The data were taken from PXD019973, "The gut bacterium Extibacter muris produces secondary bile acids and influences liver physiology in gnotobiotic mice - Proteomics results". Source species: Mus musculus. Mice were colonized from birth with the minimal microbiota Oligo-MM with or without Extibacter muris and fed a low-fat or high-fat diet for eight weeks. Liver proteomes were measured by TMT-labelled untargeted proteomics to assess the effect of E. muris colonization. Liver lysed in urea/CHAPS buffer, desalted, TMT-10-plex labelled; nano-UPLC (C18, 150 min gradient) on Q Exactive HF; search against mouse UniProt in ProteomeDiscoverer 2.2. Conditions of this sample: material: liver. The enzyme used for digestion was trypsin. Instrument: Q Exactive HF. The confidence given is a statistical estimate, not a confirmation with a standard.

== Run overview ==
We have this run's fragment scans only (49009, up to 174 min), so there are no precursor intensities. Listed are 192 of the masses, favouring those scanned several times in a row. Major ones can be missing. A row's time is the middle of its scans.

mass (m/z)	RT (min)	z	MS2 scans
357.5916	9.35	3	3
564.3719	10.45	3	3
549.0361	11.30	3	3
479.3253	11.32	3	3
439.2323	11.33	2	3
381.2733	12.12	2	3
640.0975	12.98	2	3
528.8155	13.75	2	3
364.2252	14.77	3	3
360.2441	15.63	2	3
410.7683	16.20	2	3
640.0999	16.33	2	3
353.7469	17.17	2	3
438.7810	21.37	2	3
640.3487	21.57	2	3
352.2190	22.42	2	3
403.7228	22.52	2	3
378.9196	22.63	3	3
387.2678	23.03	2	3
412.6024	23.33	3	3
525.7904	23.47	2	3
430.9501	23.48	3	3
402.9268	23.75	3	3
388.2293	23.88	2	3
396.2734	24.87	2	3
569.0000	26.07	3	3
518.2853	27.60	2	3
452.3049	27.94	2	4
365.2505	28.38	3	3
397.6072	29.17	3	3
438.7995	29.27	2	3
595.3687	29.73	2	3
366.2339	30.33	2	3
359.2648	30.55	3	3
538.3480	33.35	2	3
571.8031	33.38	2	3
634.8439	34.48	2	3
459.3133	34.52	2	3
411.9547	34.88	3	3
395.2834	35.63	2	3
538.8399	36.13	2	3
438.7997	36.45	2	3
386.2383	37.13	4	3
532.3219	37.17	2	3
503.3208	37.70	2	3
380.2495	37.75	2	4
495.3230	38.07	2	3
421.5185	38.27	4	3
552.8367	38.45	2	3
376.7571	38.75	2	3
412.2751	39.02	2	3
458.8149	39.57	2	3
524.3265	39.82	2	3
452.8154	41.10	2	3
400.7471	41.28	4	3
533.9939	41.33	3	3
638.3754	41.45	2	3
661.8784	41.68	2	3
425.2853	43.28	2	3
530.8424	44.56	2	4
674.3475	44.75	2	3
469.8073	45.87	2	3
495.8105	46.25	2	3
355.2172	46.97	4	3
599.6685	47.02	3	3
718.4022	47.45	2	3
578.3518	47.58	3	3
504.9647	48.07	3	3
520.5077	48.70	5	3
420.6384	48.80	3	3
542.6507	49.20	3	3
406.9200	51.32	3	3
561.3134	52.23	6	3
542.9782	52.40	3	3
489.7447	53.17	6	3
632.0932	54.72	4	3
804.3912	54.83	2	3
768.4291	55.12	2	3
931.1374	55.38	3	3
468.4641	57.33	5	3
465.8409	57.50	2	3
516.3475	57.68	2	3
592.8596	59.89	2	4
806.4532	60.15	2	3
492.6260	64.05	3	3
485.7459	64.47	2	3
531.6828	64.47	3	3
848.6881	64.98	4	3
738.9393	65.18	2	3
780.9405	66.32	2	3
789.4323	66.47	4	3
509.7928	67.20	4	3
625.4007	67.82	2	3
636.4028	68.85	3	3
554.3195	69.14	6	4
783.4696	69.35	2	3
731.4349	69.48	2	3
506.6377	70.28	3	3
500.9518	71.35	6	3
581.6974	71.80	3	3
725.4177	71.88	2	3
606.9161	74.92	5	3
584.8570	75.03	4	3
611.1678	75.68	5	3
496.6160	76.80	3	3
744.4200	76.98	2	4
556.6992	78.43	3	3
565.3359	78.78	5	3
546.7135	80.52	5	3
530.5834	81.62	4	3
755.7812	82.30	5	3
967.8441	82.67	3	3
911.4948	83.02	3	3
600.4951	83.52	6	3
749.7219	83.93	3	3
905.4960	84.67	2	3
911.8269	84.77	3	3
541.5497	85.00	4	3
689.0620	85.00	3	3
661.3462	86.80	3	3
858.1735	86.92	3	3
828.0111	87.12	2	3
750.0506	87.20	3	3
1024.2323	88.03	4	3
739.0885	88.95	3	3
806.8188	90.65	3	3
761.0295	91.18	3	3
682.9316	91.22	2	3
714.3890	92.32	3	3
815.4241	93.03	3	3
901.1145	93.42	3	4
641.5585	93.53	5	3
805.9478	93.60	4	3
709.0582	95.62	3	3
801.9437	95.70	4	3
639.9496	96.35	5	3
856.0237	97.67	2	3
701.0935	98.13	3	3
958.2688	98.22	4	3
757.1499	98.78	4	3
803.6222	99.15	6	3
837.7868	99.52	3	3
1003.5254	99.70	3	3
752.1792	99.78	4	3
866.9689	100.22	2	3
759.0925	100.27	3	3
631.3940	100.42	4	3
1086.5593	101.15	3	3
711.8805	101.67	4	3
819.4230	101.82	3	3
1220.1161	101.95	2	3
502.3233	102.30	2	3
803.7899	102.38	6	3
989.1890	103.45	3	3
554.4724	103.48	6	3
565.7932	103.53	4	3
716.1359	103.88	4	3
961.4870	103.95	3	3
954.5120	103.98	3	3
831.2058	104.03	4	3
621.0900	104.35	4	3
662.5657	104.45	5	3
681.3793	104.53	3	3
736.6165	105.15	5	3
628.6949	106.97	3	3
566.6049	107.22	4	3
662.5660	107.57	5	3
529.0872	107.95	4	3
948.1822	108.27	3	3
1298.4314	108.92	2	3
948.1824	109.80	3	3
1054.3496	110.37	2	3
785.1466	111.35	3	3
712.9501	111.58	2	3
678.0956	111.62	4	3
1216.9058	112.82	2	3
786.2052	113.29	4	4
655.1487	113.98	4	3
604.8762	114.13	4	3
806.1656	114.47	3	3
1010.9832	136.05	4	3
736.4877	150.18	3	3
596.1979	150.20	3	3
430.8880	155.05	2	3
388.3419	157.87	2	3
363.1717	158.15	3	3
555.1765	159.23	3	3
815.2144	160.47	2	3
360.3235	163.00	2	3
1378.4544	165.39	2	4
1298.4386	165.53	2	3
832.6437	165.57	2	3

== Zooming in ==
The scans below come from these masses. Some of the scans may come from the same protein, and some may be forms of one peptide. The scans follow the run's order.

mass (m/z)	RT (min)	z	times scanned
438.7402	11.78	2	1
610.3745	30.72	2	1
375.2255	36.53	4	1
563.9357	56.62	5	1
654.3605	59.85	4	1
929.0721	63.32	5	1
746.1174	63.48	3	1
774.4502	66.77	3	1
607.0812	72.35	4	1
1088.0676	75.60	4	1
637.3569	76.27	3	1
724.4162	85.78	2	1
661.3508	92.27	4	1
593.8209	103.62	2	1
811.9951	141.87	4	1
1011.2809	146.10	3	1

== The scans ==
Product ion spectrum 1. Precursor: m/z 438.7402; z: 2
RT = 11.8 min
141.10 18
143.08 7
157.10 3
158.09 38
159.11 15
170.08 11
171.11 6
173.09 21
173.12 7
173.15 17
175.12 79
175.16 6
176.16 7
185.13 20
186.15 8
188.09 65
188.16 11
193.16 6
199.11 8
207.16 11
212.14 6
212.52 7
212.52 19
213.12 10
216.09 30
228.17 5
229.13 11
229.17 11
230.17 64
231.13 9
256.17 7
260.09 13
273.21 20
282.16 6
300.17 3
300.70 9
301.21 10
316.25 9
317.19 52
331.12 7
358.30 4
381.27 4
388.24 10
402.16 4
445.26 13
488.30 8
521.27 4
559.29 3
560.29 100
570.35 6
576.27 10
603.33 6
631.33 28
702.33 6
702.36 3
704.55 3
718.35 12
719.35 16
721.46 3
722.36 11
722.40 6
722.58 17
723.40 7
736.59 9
Possible identities: {"(tmt)-ASGDAAR": 0.95}
Source protein: Electrogenic aspartate/glutamate antiporter SLC25A13, mitochondrial (Slc25a13, Q9QXX4)
Fragment ions:
m/z 175.12: y1 +R
m/z 317.19: y3 +AA
m/z 576.27: y6 +SGD
m/z 301.21: b1 +(tmt)-A
m/z 388.24: b2 +S
m/z 445.26: b3 +G
m/z 560.29: b4 +D
m/z 631.33: b5 +A
m/z 702.36: b6 +A
m/z 158.09: y1-NH3
m/z 229.13: y2-NH3
m/z 300.17: y3-NH3
m/z 273.21: a1
m/z 603.33: a5
m/z 260.09: internal-SGD
m/z 331.12: internal-SGDA
m/z 230.17: intact tag

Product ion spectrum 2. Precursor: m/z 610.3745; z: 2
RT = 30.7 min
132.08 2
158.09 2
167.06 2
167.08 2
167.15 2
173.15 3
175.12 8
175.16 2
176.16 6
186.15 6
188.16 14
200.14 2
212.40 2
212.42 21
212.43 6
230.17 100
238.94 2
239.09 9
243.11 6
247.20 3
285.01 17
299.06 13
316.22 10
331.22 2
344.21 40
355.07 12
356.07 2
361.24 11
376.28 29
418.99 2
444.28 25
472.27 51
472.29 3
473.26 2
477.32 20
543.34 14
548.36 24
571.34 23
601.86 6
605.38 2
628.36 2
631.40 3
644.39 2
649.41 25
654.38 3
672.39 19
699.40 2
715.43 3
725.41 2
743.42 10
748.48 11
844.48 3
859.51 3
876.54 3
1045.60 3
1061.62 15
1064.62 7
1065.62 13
Possible identities: {"(tmt)-NQVTATK(tmt)": 0.99}
Source protein: Dihydrolipoyl dehydrogenase, mitochondrial (Dld, O08749)
Fragment ions:
m/z 376.28: y1 +K(tmt)
m/z 477.32: y2 +T
m/z 548.36: y3 +A
m/z 649.41: y4 +T
m/z 748.48: y5 +V
m/z 876.54: y6 +Q
m/z 344.21: b1 +(tmt)-N
m/z 472.27: b2 +Q
m/z 571.34: b3 +V
m/z 672.39: b4 +T
m/z 743.42: b5 +A
m/z 844.48: b6 +T
m/z 631.40: y4-H2O
m/z 859.51: y6-NH3
m/z 654.38: b4-H2O
m/z 725.41: b5-H2O
m/z 316.22: a1
m/z 444.28: a2
m/z 543.34: a3
m/z 644.39: a4
m/z 715.43: a5
m/z 601.86: p-NH3++
m/z 230.17: intact tag

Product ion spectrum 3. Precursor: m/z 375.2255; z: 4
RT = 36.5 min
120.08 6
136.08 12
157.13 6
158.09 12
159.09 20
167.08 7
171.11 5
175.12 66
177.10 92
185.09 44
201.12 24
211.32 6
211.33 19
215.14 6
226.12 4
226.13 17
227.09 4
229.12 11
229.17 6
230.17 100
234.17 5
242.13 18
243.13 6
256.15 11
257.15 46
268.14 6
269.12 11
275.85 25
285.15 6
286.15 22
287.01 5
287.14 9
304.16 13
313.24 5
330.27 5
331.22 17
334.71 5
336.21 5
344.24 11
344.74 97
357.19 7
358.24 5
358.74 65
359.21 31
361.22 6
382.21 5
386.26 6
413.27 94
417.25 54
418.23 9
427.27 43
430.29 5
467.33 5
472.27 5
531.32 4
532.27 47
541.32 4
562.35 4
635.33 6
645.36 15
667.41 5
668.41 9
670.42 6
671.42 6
Possible identities: {"(tmt)-EK(tmt)HLDLER": 0.99}
Source protein: Adenosine kinase (Adk, P55264)
Fragment ions:
m/z 175.12: y1 +R
m/z 304.16: y2 +E
m/z 417.25: y3 +L
m/z 532.27: y4 +D
m/z 645.36: y5 +L
m/z 359.21: b1 +(tmt)-E
m/z 358.74: b2++ +K(tmt)
m/z 427.27: b3++ +H
m/z 541.32: b5++ +LD
m/z 361.22: b5+++
m/z 158.09: y1-NH3
m/z 286.15: y2-H2O
m/z 287.14: y2-NH3
m/z 331.22: a1
m/z 230.17: intact tag

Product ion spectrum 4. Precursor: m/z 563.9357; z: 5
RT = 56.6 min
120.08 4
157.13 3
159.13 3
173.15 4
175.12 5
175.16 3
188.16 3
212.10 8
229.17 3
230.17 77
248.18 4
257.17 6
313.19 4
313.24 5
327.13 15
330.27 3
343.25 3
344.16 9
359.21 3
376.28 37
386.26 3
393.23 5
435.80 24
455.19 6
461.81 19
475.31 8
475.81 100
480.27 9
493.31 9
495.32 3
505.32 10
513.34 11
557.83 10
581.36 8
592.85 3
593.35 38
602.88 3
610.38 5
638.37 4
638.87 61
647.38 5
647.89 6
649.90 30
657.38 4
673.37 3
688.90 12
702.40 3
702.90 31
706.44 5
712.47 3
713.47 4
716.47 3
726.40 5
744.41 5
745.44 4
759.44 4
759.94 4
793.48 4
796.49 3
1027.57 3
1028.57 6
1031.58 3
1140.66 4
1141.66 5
Possible identities: {"(tmt)-YSLK(tmt)PNDQILAEDK(tmt)HK(tmt)": 0.99}
Source protein: Adenosine kinase (Adk, P55264)
Fragment ions:
m/z 376.28: y1 +K(tmt)
m/z 513.34: y2 +H
m/z 257.17: y2++
m/z 435.80: y3++ +K(tmt)
m/z 493.31: y4++ +D
m/z 557.83: y5++ +E
m/z 649.90: y7++ +LA
m/z 706.44: y8++ +I
m/z 393.23: b1 +(tmt)-Y
m/z 480.27: b2 +S
m/z 593.35: b3 +L
m/z 475.81: b4++ +K(tmt)
m/z 581.36: b6++ +PN
m/z 638.87: b7++ +D
m/z 702.90: b8++ +Q
m/z 759.44: b9++ +I
m/z 495.32: y2-H2O
m/z 212.10: internal-PN
m/z 327.13: internal-PND
m/z 455.19: internal-PNDQ
m/z 673.37: internal-AEDK(tmt)
m/z 230.17: intact tag
m/z 759.94: b9++ M+1

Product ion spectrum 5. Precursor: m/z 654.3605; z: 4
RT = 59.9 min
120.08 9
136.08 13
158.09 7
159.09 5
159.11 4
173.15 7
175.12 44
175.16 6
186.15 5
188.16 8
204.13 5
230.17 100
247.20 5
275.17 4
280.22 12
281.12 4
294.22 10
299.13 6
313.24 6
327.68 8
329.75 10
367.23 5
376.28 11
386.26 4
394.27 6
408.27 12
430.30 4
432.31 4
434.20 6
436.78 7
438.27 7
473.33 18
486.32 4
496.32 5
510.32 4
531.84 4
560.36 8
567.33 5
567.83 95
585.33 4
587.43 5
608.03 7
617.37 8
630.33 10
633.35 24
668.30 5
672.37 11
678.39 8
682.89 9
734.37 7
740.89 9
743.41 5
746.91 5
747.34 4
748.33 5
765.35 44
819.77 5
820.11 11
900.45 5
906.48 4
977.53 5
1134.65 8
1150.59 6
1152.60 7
Possible identities: {"(tmt)-K(tmt)VEGFDMVQK(tmt)PSNYER": 0.99}
Source protein: Perilipin-2 (Plin2, P43883)
Fragment ions:
m/z 175.12: y1 +R
m/z 668.30: y5
m/z 765.35: y6 +P
m/z 740.89: y10++
m/z 900.45: y13++ +GFD
m/z 587.43: b1 +(tmt)-K(tmt)
m/z 294.22: b1++
m/z 408.27: b3++ +VE
m/z 436.78: b4++ +G
m/z 510.32: b5++ +F
m/z 1134.65: b6 +D
m/z 567.83: b6++
m/z 633.35: b7++ +M
m/z 682.89: b8++ +V
m/z 746.91: b9++ +Q
m/z 617.37: b10+++ +K(tmt)
m/z 158.09: y1-NH3
m/z 747.34: y6-H2O
m/z 748.33: y6-NH3
m/z 281.12: internal-PSN-H2O
m/z 299.13: internal-PSN
m/z 486.32: internal-QK(tmt)
m/z 120.08: imm. F
m/z 136.08: imm. Y
m/z 230.17: intact tag

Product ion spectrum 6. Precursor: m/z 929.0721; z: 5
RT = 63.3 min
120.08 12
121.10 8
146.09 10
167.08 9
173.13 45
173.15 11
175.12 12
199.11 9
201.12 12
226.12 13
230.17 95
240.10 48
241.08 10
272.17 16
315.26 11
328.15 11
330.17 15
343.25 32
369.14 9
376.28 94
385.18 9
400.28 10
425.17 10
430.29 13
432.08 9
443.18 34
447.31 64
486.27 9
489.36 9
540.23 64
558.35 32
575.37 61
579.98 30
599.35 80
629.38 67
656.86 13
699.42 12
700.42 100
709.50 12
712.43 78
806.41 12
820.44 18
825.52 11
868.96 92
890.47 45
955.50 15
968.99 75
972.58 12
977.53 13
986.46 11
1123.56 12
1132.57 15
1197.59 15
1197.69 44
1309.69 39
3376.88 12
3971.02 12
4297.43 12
Possible identities: {"(tmt)-LSAGAAPSEESPERPVEPTEEQQQQPPTEDPQFLHQAK(tmt)": 0.90}
Source protein: Synapse-associated protein 1 (Syap1, Q9D5V6)
Fragment ions:
m/z 376.28: y1 +K(tmt)
m/z 447.31: y2 +A
m/z 575.37: y3 +Q
m/z 712.43: y4 +H
m/z 825.52: y5 +L
m/z 972.58: y6 +F
m/z 1197.69: y8 +PQ
m/z 599.35: y8++
m/z 656.86: y9++ +D
m/z 820.44: y12++ +PTE
m/z 868.96: y13++ +P
m/z 343.25: b1 +(tmt)-L
m/z 430.29: b2 +S
m/z 558.35: b4 +AG
m/z 629.38: b5 +A
m/z 700.42: b6 +A
m/z 806.41: b14++
m/z 968.99: b17++ +PVE
m/z 1132.57: b20++ +PTE
m/z 1123.56: b20-H2O++
m/z 315.26: a1
m/z 199.11: internal-PT
m/z 226.12: internal-QP
m/z 328.15: internal-EPT
m/z 385.18: internal-QQQ
m/z 443.18: internal-PSEE
m/z 486.27: internal-PQFL
m/z 540.23: internal-PPTED
m/z 120.08: imm. F
m/z 230.17: intact tag

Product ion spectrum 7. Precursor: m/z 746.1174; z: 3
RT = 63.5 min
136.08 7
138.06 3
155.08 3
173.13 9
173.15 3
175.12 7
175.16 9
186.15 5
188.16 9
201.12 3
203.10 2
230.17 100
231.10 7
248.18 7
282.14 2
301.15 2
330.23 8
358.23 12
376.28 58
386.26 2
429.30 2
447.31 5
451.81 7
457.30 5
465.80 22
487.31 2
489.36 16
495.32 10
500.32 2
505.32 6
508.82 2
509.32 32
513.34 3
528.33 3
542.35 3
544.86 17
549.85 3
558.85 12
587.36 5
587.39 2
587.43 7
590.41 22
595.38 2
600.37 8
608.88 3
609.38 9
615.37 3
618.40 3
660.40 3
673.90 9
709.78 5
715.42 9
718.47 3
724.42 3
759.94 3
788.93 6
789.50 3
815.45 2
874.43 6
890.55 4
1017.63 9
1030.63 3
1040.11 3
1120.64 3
Possible identities: {"(tmt)-K(tmt)ITESVTETAQTIK(tmt)": 0.99}
Source protein: Synapse-associated protein 1 (Syap1, Q9D5V6)
Fragment ions:
m/z 376.28: y1 +K(tmt)
m/z 489.36: y2 +I
m/z 590.41: y3 +T
m/z 718.47: y4 +Q
m/z 789.50: y5 +A
m/z 890.55: y6 +T
m/z 1120.64: y8 +TE
m/z 587.43: b1 +(tmt)-K(tmt)
m/z 465.80: b4++ +ITE
m/z 1017.63: b5 +S
m/z 509.32: b5++
m/z 558.85: b6++ +V
m/z 609.38: b7++ +T
m/z 673.90: b8++ +E
m/z 724.42: b9++ +T
m/z 759.94: b10++ +A
m/z 457.30: b4-NH3++
m/z 500.32: b5-H2O++
m/z 549.85: b6-H2O++
m/z 600.37: b7-H2O++
m/z 715.42: b9-H2O++
m/z 815.45: b11-NH3++
m/z 173.13: internal-VT-CO
m/z 201.12: internal-VT
m/z 203.10: internal-TE-CO
m/z 231.10: internal-TE
m/z 301.15: internal-TAQ
m/z 230.17: intact tag

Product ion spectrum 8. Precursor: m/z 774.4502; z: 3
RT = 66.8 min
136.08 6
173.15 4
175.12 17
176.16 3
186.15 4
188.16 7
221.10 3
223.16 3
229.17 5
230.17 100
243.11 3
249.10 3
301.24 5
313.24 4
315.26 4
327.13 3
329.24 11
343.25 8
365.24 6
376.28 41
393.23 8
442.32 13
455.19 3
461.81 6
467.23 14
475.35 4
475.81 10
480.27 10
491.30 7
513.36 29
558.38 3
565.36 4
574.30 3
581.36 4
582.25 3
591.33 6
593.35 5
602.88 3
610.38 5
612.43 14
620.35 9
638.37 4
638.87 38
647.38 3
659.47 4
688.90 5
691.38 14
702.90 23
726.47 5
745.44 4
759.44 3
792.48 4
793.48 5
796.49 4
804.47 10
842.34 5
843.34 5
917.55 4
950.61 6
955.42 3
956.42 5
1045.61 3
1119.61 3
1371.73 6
Against scan 4, this peptide measures about 494.31 Da lighter. Shared peaks include that scan's b2, b3, b4++, b6++, b7++, b8++, b9++ and y1.
Possible identities: {"(tmt)-YSLK(tmt)PNDQILAEDK(tmt)": 0.99}
Source protein: Adenosine kinase (Adk, P55264)
Fragment ions:
m/z 376.28: y1 +K(tmt)
m/z 491.30: y2 +D
m/z 620.35: y3 +E
m/z 691.38: y4 +A
m/z 804.47: y5 +L
m/z 917.55: y6 +I
m/z 1045.61: y7 +Q
m/z 1371.73: y10 +PND
m/z 393.23: b1 +(tmt)-Y
m/z 480.27: b2 +S
m/z 593.35: b3 +L
m/z 950.61: b4 +K(tmt)
m/z 475.81: b4++
m/z 581.36: b6++ +PN
m/z 638.87: b7++ +D
m/z 702.90: b8++ +Q
m/z 759.44: b9++ +I
m/z 365.24: a1
m/z 565.36: a3
m/z 327.13: internal-PND
m/z 455.19: internal-PNDQ
m/z 558.38: internal-SLK(tmt)
m/z 136.08: imm. Y
m/z 230.17: intact tag
Looks chimeric with: (tmt)-VLAVNQENEHLMEDYER (3+, m/z 773.38): y1 175.12, b2 442.32, y3 467.23, b3 513.36, y4 582.25, b4 612.43, b5 726.47, y6 842.34, y7 955.42

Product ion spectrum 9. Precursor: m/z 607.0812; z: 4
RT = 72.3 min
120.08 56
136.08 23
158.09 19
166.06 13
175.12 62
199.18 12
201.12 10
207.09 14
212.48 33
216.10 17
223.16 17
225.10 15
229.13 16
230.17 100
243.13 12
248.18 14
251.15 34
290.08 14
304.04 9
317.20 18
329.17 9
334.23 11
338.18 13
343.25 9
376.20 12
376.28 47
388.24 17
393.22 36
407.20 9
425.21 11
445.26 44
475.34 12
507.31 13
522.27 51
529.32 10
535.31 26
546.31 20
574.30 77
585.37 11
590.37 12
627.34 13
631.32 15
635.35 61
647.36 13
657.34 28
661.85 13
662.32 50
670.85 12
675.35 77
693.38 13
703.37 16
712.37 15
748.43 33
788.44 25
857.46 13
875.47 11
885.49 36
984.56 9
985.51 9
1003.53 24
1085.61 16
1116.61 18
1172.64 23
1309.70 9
Possible identities: {"(tmt)-SQETISQLHSTVHLIEFAR": 0.99}
Source protein: Perilipin-2 (Plin2, P43883)
Fragment ions:
m/z 175.12: y1 +R
m/z 393.22: y3 +FA
m/z 522.27: y4 +E
m/z 635.35: y5 +I
m/z 748.43: y6 +L
m/z 885.49: y7 +H
m/z 984.56: y8 +V
m/z 1085.61: y9 +T
m/z 1172.64: y10 +S
m/z 1309.70: y11 +H
m/z 317.20: b1 +(tmt)-S
m/z 445.26: b2 +Q
m/z 574.30: b3 +E
m/z 675.35: b4 +T
m/z 788.44: b5 +I
m/z 875.47: b6 +S
m/z 1003.53: b7 +Q
m/z 1116.61: b8 +L
m/z 627.34: b9++ +H
m/z 670.85: b10++ +S
m/z 158.09: y1-NH3
m/z 229.13: y2-NH3
m/z 376.20: y3-NH3
m/z 657.34: b4-H2O
m/z 857.46: b6-H2O
m/z 985.51: b7-H2O
m/z 661.85: b10-H2O++
m/z 712.37: b11-H2O++
m/z 546.31: a3
m/z 647.36: a4
m/z 201.12: internal-IS
m/z 207.09: internal-HS-H2O
m/z 216.10: internal-SQ
m/z 223.16: internal-LH-CO
m/z 225.10: internal-HS
m/z 243.13: internal-IE
m/z 251.15: internal-LH
m/z 338.18: internal-LHS
m/z 425.21: internal-HSTV
m/z 120.08: imm. F
m/z 230.17: intact tag

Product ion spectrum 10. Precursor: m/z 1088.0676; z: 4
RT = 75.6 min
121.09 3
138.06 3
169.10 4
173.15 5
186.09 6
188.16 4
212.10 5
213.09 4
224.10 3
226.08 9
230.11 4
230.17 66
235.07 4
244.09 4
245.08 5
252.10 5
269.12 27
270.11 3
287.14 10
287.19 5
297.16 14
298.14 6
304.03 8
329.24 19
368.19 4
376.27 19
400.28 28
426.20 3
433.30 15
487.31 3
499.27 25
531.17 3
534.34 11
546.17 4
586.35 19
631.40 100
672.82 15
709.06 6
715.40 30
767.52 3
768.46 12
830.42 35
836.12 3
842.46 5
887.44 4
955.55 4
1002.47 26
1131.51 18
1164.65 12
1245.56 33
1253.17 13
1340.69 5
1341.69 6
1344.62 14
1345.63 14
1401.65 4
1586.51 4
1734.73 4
Possible identities: {"(tmt)-VAWEDGDENVGQTVIPAQEEEGIEK(tmt)PAEVHPTGK(tmt) selected as M+3": 0.90, "(tmt)-VAWEDGDENVGQTVIPAQ(deam)EEEGIEK(tmt)PAEVHPTGK(tmt) selected as M+2": 0.05}
Either deamidation, or the instrument picked a heavier isotope.
Source protein: DDRGK domain-containing protein 1 (Ddrgk1, Q80WW9)
Fragment ions (top candidate):
m/z 376.27: y1 +K(tmt)
m/z 433.30: y2 +G
m/z 534.34: y3 +T
m/z 631.40: y4 +P
m/z 768.46: y5 +H
m/z 1164.65: y9
m/z 329.24: b1 +(tmt)-V
m/z 400.28: b2 +A
m/z 586.35: b3 +W
m/z 715.40: b4 +E
m/z 830.42: b5 +D
m/z 887.44: b6 +G
m/z 1002.47: b7 +D
m/z 1131.51: b8 +E
m/z 1245.56: b9 +N
m/z 1344.62: b10 +V
m/z 1401.65: b11 +G
m/z 169.10: internal-PA
m/z 186.09: internal-GQ
m/z 212.10: internal-QT-H2O
m/z 226.08: internal-EN-H2O
m/z 230.11: internal-QT
m/z 244.09: internal-EN
m/z 245.08: internal-ED
m/z 269.12: internal-GQT-H2O
m/z 287.14: internal-GQT
m/z 297.16: internal-PAQ
m/z 298.14: internal-PAE
m/z 426.20: internal-PAQE
m/z 487.31: internal-EK(tmt)
m/z 230.17: intact tag
m/z 1345.63: b10 M+1

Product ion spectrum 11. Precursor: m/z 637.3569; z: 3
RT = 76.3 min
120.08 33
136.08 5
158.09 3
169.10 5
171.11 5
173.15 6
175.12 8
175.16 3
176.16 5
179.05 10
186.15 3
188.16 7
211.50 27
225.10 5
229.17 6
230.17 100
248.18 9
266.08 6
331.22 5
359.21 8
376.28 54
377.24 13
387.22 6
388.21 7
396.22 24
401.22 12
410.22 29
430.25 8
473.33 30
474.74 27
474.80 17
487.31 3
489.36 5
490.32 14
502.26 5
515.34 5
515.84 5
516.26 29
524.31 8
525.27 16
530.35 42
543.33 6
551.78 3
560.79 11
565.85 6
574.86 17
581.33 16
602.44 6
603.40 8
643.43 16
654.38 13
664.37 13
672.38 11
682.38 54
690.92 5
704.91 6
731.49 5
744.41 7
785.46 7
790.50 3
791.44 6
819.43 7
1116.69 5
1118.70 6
Possible identities: {"(tmt)-FFGTHETAFLGPK(tmt)": 0.99}
Source protein: Hepatoma-derived growth factor (Hdgf, P51859) (or a close relative)
Fragment ions:
m/z 376.28: y1 +K(tmt)
m/z 473.33: y2 +P
m/z 530.35: y3 +G
m/z 643.43: y4 +L
m/z 790.50: y5 +F
m/z 377.24: b1 +(tmt)-F
m/z 524.31: b2 +F
m/z 581.33: b3 +G
m/z 682.38: b4 +T
m/z 819.43: b5 +H
m/z 410.22: b5++
m/z 474.74: b6++ +E
m/z 525.27: b7++ +T
m/z 560.79: b8++ +A
m/z 664.37: b4-H2O
m/z 401.22: b5-H2O++
m/z 516.26: b7-H2O++
m/z 551.78: b8-H2O++
m/z 654.38: a4
m/z 791.44: a5
m/z 171.11: internal-LG
m/z 120.08: imm. F
m/z 230.17: intact tag

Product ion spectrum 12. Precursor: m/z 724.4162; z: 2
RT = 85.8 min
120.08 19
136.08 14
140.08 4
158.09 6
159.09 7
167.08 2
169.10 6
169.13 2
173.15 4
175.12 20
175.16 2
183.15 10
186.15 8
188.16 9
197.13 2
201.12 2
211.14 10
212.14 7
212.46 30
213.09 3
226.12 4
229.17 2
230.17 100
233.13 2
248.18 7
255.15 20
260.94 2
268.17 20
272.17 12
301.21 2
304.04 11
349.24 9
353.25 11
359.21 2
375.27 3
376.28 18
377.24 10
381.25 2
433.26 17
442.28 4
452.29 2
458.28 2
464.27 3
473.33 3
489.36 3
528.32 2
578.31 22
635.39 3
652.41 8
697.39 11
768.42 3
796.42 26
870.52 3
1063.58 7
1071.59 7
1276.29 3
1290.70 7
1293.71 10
Possible identities: {"(tmt)-FSNFAPLGIPR": 0.99}
Source protein: Cytochrome P450 2A12 (Cyp2a12, P56593)
Fragment ions:
m/z 175.12: y1 +R
m/z 272.17: y2 +P
m/z 442.28: y4 +GI
m/z 652.41: y6 +PL
m/z 870.52: y8 +FA
m/z 1071.59: y10 +SN
m/z 377.24: b1 +(tmt)-F
m/z 464.27: b2 +S
m/z 578.31: b3 +N
m/z 796.42: b5 +FA
m/z 1063.58: b8 +PLG
m/z 158.09: y1-NH3
m/z 255.15: y2-NH3
m/z 635.39: y6-NH3
m/z 349.24: a1
m/z 768.42: a5
m/z 268.17: internal-PLG
m/z 381.25: internal-PLGI
m/z 120.08: imm. F
m/z 230.17: intact tag

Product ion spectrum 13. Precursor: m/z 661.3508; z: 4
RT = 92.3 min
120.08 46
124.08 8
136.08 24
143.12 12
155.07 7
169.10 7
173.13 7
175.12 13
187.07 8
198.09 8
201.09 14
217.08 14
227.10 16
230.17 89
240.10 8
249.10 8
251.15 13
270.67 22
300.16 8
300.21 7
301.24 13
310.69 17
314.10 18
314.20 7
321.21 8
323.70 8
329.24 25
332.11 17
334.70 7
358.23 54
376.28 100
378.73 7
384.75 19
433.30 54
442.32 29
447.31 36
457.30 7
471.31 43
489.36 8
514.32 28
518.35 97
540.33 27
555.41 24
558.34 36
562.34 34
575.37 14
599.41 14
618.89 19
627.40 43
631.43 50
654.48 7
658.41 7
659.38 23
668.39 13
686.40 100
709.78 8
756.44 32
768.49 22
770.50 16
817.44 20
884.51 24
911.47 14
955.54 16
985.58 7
Possible identities: {"(tmt)-QISQMADDTVAELDQHLAAK(tmt)": 0.99}
Source protein: Ribosome-recycling factor, mitochondrial (Mrrf, Q9D6S7)
Fragment ions:
m/z 376.28: y1 +K(tmt)
m/z 447.31: y2 +A
m/z 518.35: y3 +A
m/z 631.43: y4 +L
m/z 768.49: y5 +H
m/z 384.75: y5++
m/z 358.23: b1 +(tmt)-Q
m/z 471.31: b2 +I
m/z 558.34: b3 +S
m/z 686.40: b4 +Q
m/z 817.44: b5 +M
m/z 540.33: b3-H2O
m/z 668.39: b4-H2O
m/z 658.41: a4
m/z 187.07: internal-AD
m/z 201.09: internal-AE
m/z 217.08: internal-DT
m/z 251.15: internal-HL
m/z 300.16: internal-VAE
m/z 314.10: internal-DDT-H2O
m/z 332.11: internal-DDT
m/z 230.17: intact tag

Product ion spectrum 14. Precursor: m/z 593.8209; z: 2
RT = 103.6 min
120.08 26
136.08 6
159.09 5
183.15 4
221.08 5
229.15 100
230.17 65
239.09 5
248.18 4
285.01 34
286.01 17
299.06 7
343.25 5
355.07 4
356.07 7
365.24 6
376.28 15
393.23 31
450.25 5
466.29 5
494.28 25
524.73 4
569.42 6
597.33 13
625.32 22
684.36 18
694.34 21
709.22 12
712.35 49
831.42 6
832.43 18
Possible identities: {"(tmt)-YTMSFVPI": 0.98}
Source protein: Cytochrome P450 2A12 (Cyp2a12, P56593)
Fragment ions:
m/z 229.15: y2 +PI
m/z 393.23: b1 +(tmt)-Y
m/z 494.28: b2 +T
m/z 625.32: b3 +M
m/z 712.35: b4 +S
m/z 694.34: b4-H2O
m/z 365.24: a1
m/z 466.29: a2
m/z 597.33: a3
m/z 684.36: a4
m/z 120.08: imm. F
m/z 136.08: imm. Y
m/z 230.17: intact tag

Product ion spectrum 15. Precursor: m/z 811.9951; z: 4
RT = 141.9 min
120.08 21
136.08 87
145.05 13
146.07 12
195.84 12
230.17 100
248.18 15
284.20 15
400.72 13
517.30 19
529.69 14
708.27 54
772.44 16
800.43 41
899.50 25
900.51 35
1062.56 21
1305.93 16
Possible identities: {"(tmt)-MVGPWVYLVAAVLLIGLILFLTRSRGR selected as M+2": 0.60}
Source protein: DDRGK domain-containing protein 1 (Ddrgk1, Q80WW9), if the peptide is right
Fragment ions:
m/z 517.30: b3 +(tmt)-MVG
m/z 800.43: b5 +PW
m/z 899.50: b6 +V
m/z 1062.56: b7 +Y
m/z 772.44: a5
m/z 284.20: internal-LVA
m/z 120.08: imm. F
m/z 136.08: imm. Y
m/z 230.17: intact tag
m/z 900.51: b6 M+1

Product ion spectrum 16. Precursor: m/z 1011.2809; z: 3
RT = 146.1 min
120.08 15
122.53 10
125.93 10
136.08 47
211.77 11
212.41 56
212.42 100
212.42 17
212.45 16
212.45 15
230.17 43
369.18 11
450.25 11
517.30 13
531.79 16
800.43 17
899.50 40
Possible identities: {"(tmt)-MVGPWVYLVAAVLLIGLILFLTRSR selected as M+2": 0.60}
Source protein: DDRGK domain-containing protein 1 (Ddrgk1, Q80WW9), if the peptide is right
Fragment ions:
m/z 517.30: b3 +(tmt)-MVG
m/z 800.43: b5 +PW
m/z 899.50: b6 +V
m/z 120.08: imm. F
m/z 136.08: imm. Y
m/z 230.17: intact tag

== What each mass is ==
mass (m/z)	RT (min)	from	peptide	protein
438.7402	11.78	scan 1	(tmt)-ASGDAAR	Slc25a13
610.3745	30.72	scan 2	(tmt)-NQVTATK(tmt)	Dld
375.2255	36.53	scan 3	(tmt)-EK(tmt)HLDLER	Adk
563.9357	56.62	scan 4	(tmt)-YSLK(tmt)PNDQILAEDK(tmt)HK(tmt)	Adk
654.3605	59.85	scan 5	(tmt)-K(tmt)VEGFDMVQK(tmt)PSNYER	Plin2
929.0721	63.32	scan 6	(tmt)-LSAGAAPSEESPERPVEPTEEQQQQPPTEDPQFLHQAK(tmt)	Syap1
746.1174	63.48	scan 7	(tmt)-K(tmt)ITESVTETAQTIK(tmt)	Syap1
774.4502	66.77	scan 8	(tmt)-YSLK(tmt)PNDQILAEDK(tmt)	Adk
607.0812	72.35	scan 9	(tmt)-SQETISQLHSTVHLIEFAR	Plin2
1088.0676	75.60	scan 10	(tmt)-VAWEDGDENVGQTVIPAQEEEGIEK(tmt)PAEVHPTGK(tmt) selected as M+3	Ddrgk1
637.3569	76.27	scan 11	(tmt)-FFGTHETAFLGPK(tmt)	Hdgf (or a close relative)
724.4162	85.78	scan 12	(tmt)-FSNFAPLGIPR	Cyp2a12
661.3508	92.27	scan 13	(tmt)-QISQMADDTVAELDQHLAAK(tmt)	Mrrf
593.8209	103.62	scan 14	(tmt)-YTMSFVPI	Cyp2a12
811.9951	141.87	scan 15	(tmt)-MVGPWVYLVAAVLLIGLILFLTRSRGR selected as M+2 (uncertain)	Ddrgk1, if the peptide is right
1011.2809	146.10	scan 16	(tmt)-MVGPWVYLVAAVLLIGLILFLTRSR selected as M+2 (uncertain)	Ddrgk1, if the peptide is right

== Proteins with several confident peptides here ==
- Scans 3, 4 and 8: 3 peptides of Adenosine kinase (Adk, P55264). These scans cover residues 47-62 and 163-170 of its 361 residues.
- Scans 5 and 9: 2 peptides of Perilipin-2 (Plin2, P43883). These scans cover residues 202-217 and 244-262 of its 425 residues.
- Scans 6 and 7: 2 peptides of Synapse-associated protein 1 (Syap1, Q9D5V6). These scans cover residues 32-69 and 85-98 of its 365 residues.
- Scans 12 and 14: 2 peptides of Cytochrome P450 2A12 (Cyp2a12, P56593). These scans cover residues 360-370 and 485-492 of its 492 residues.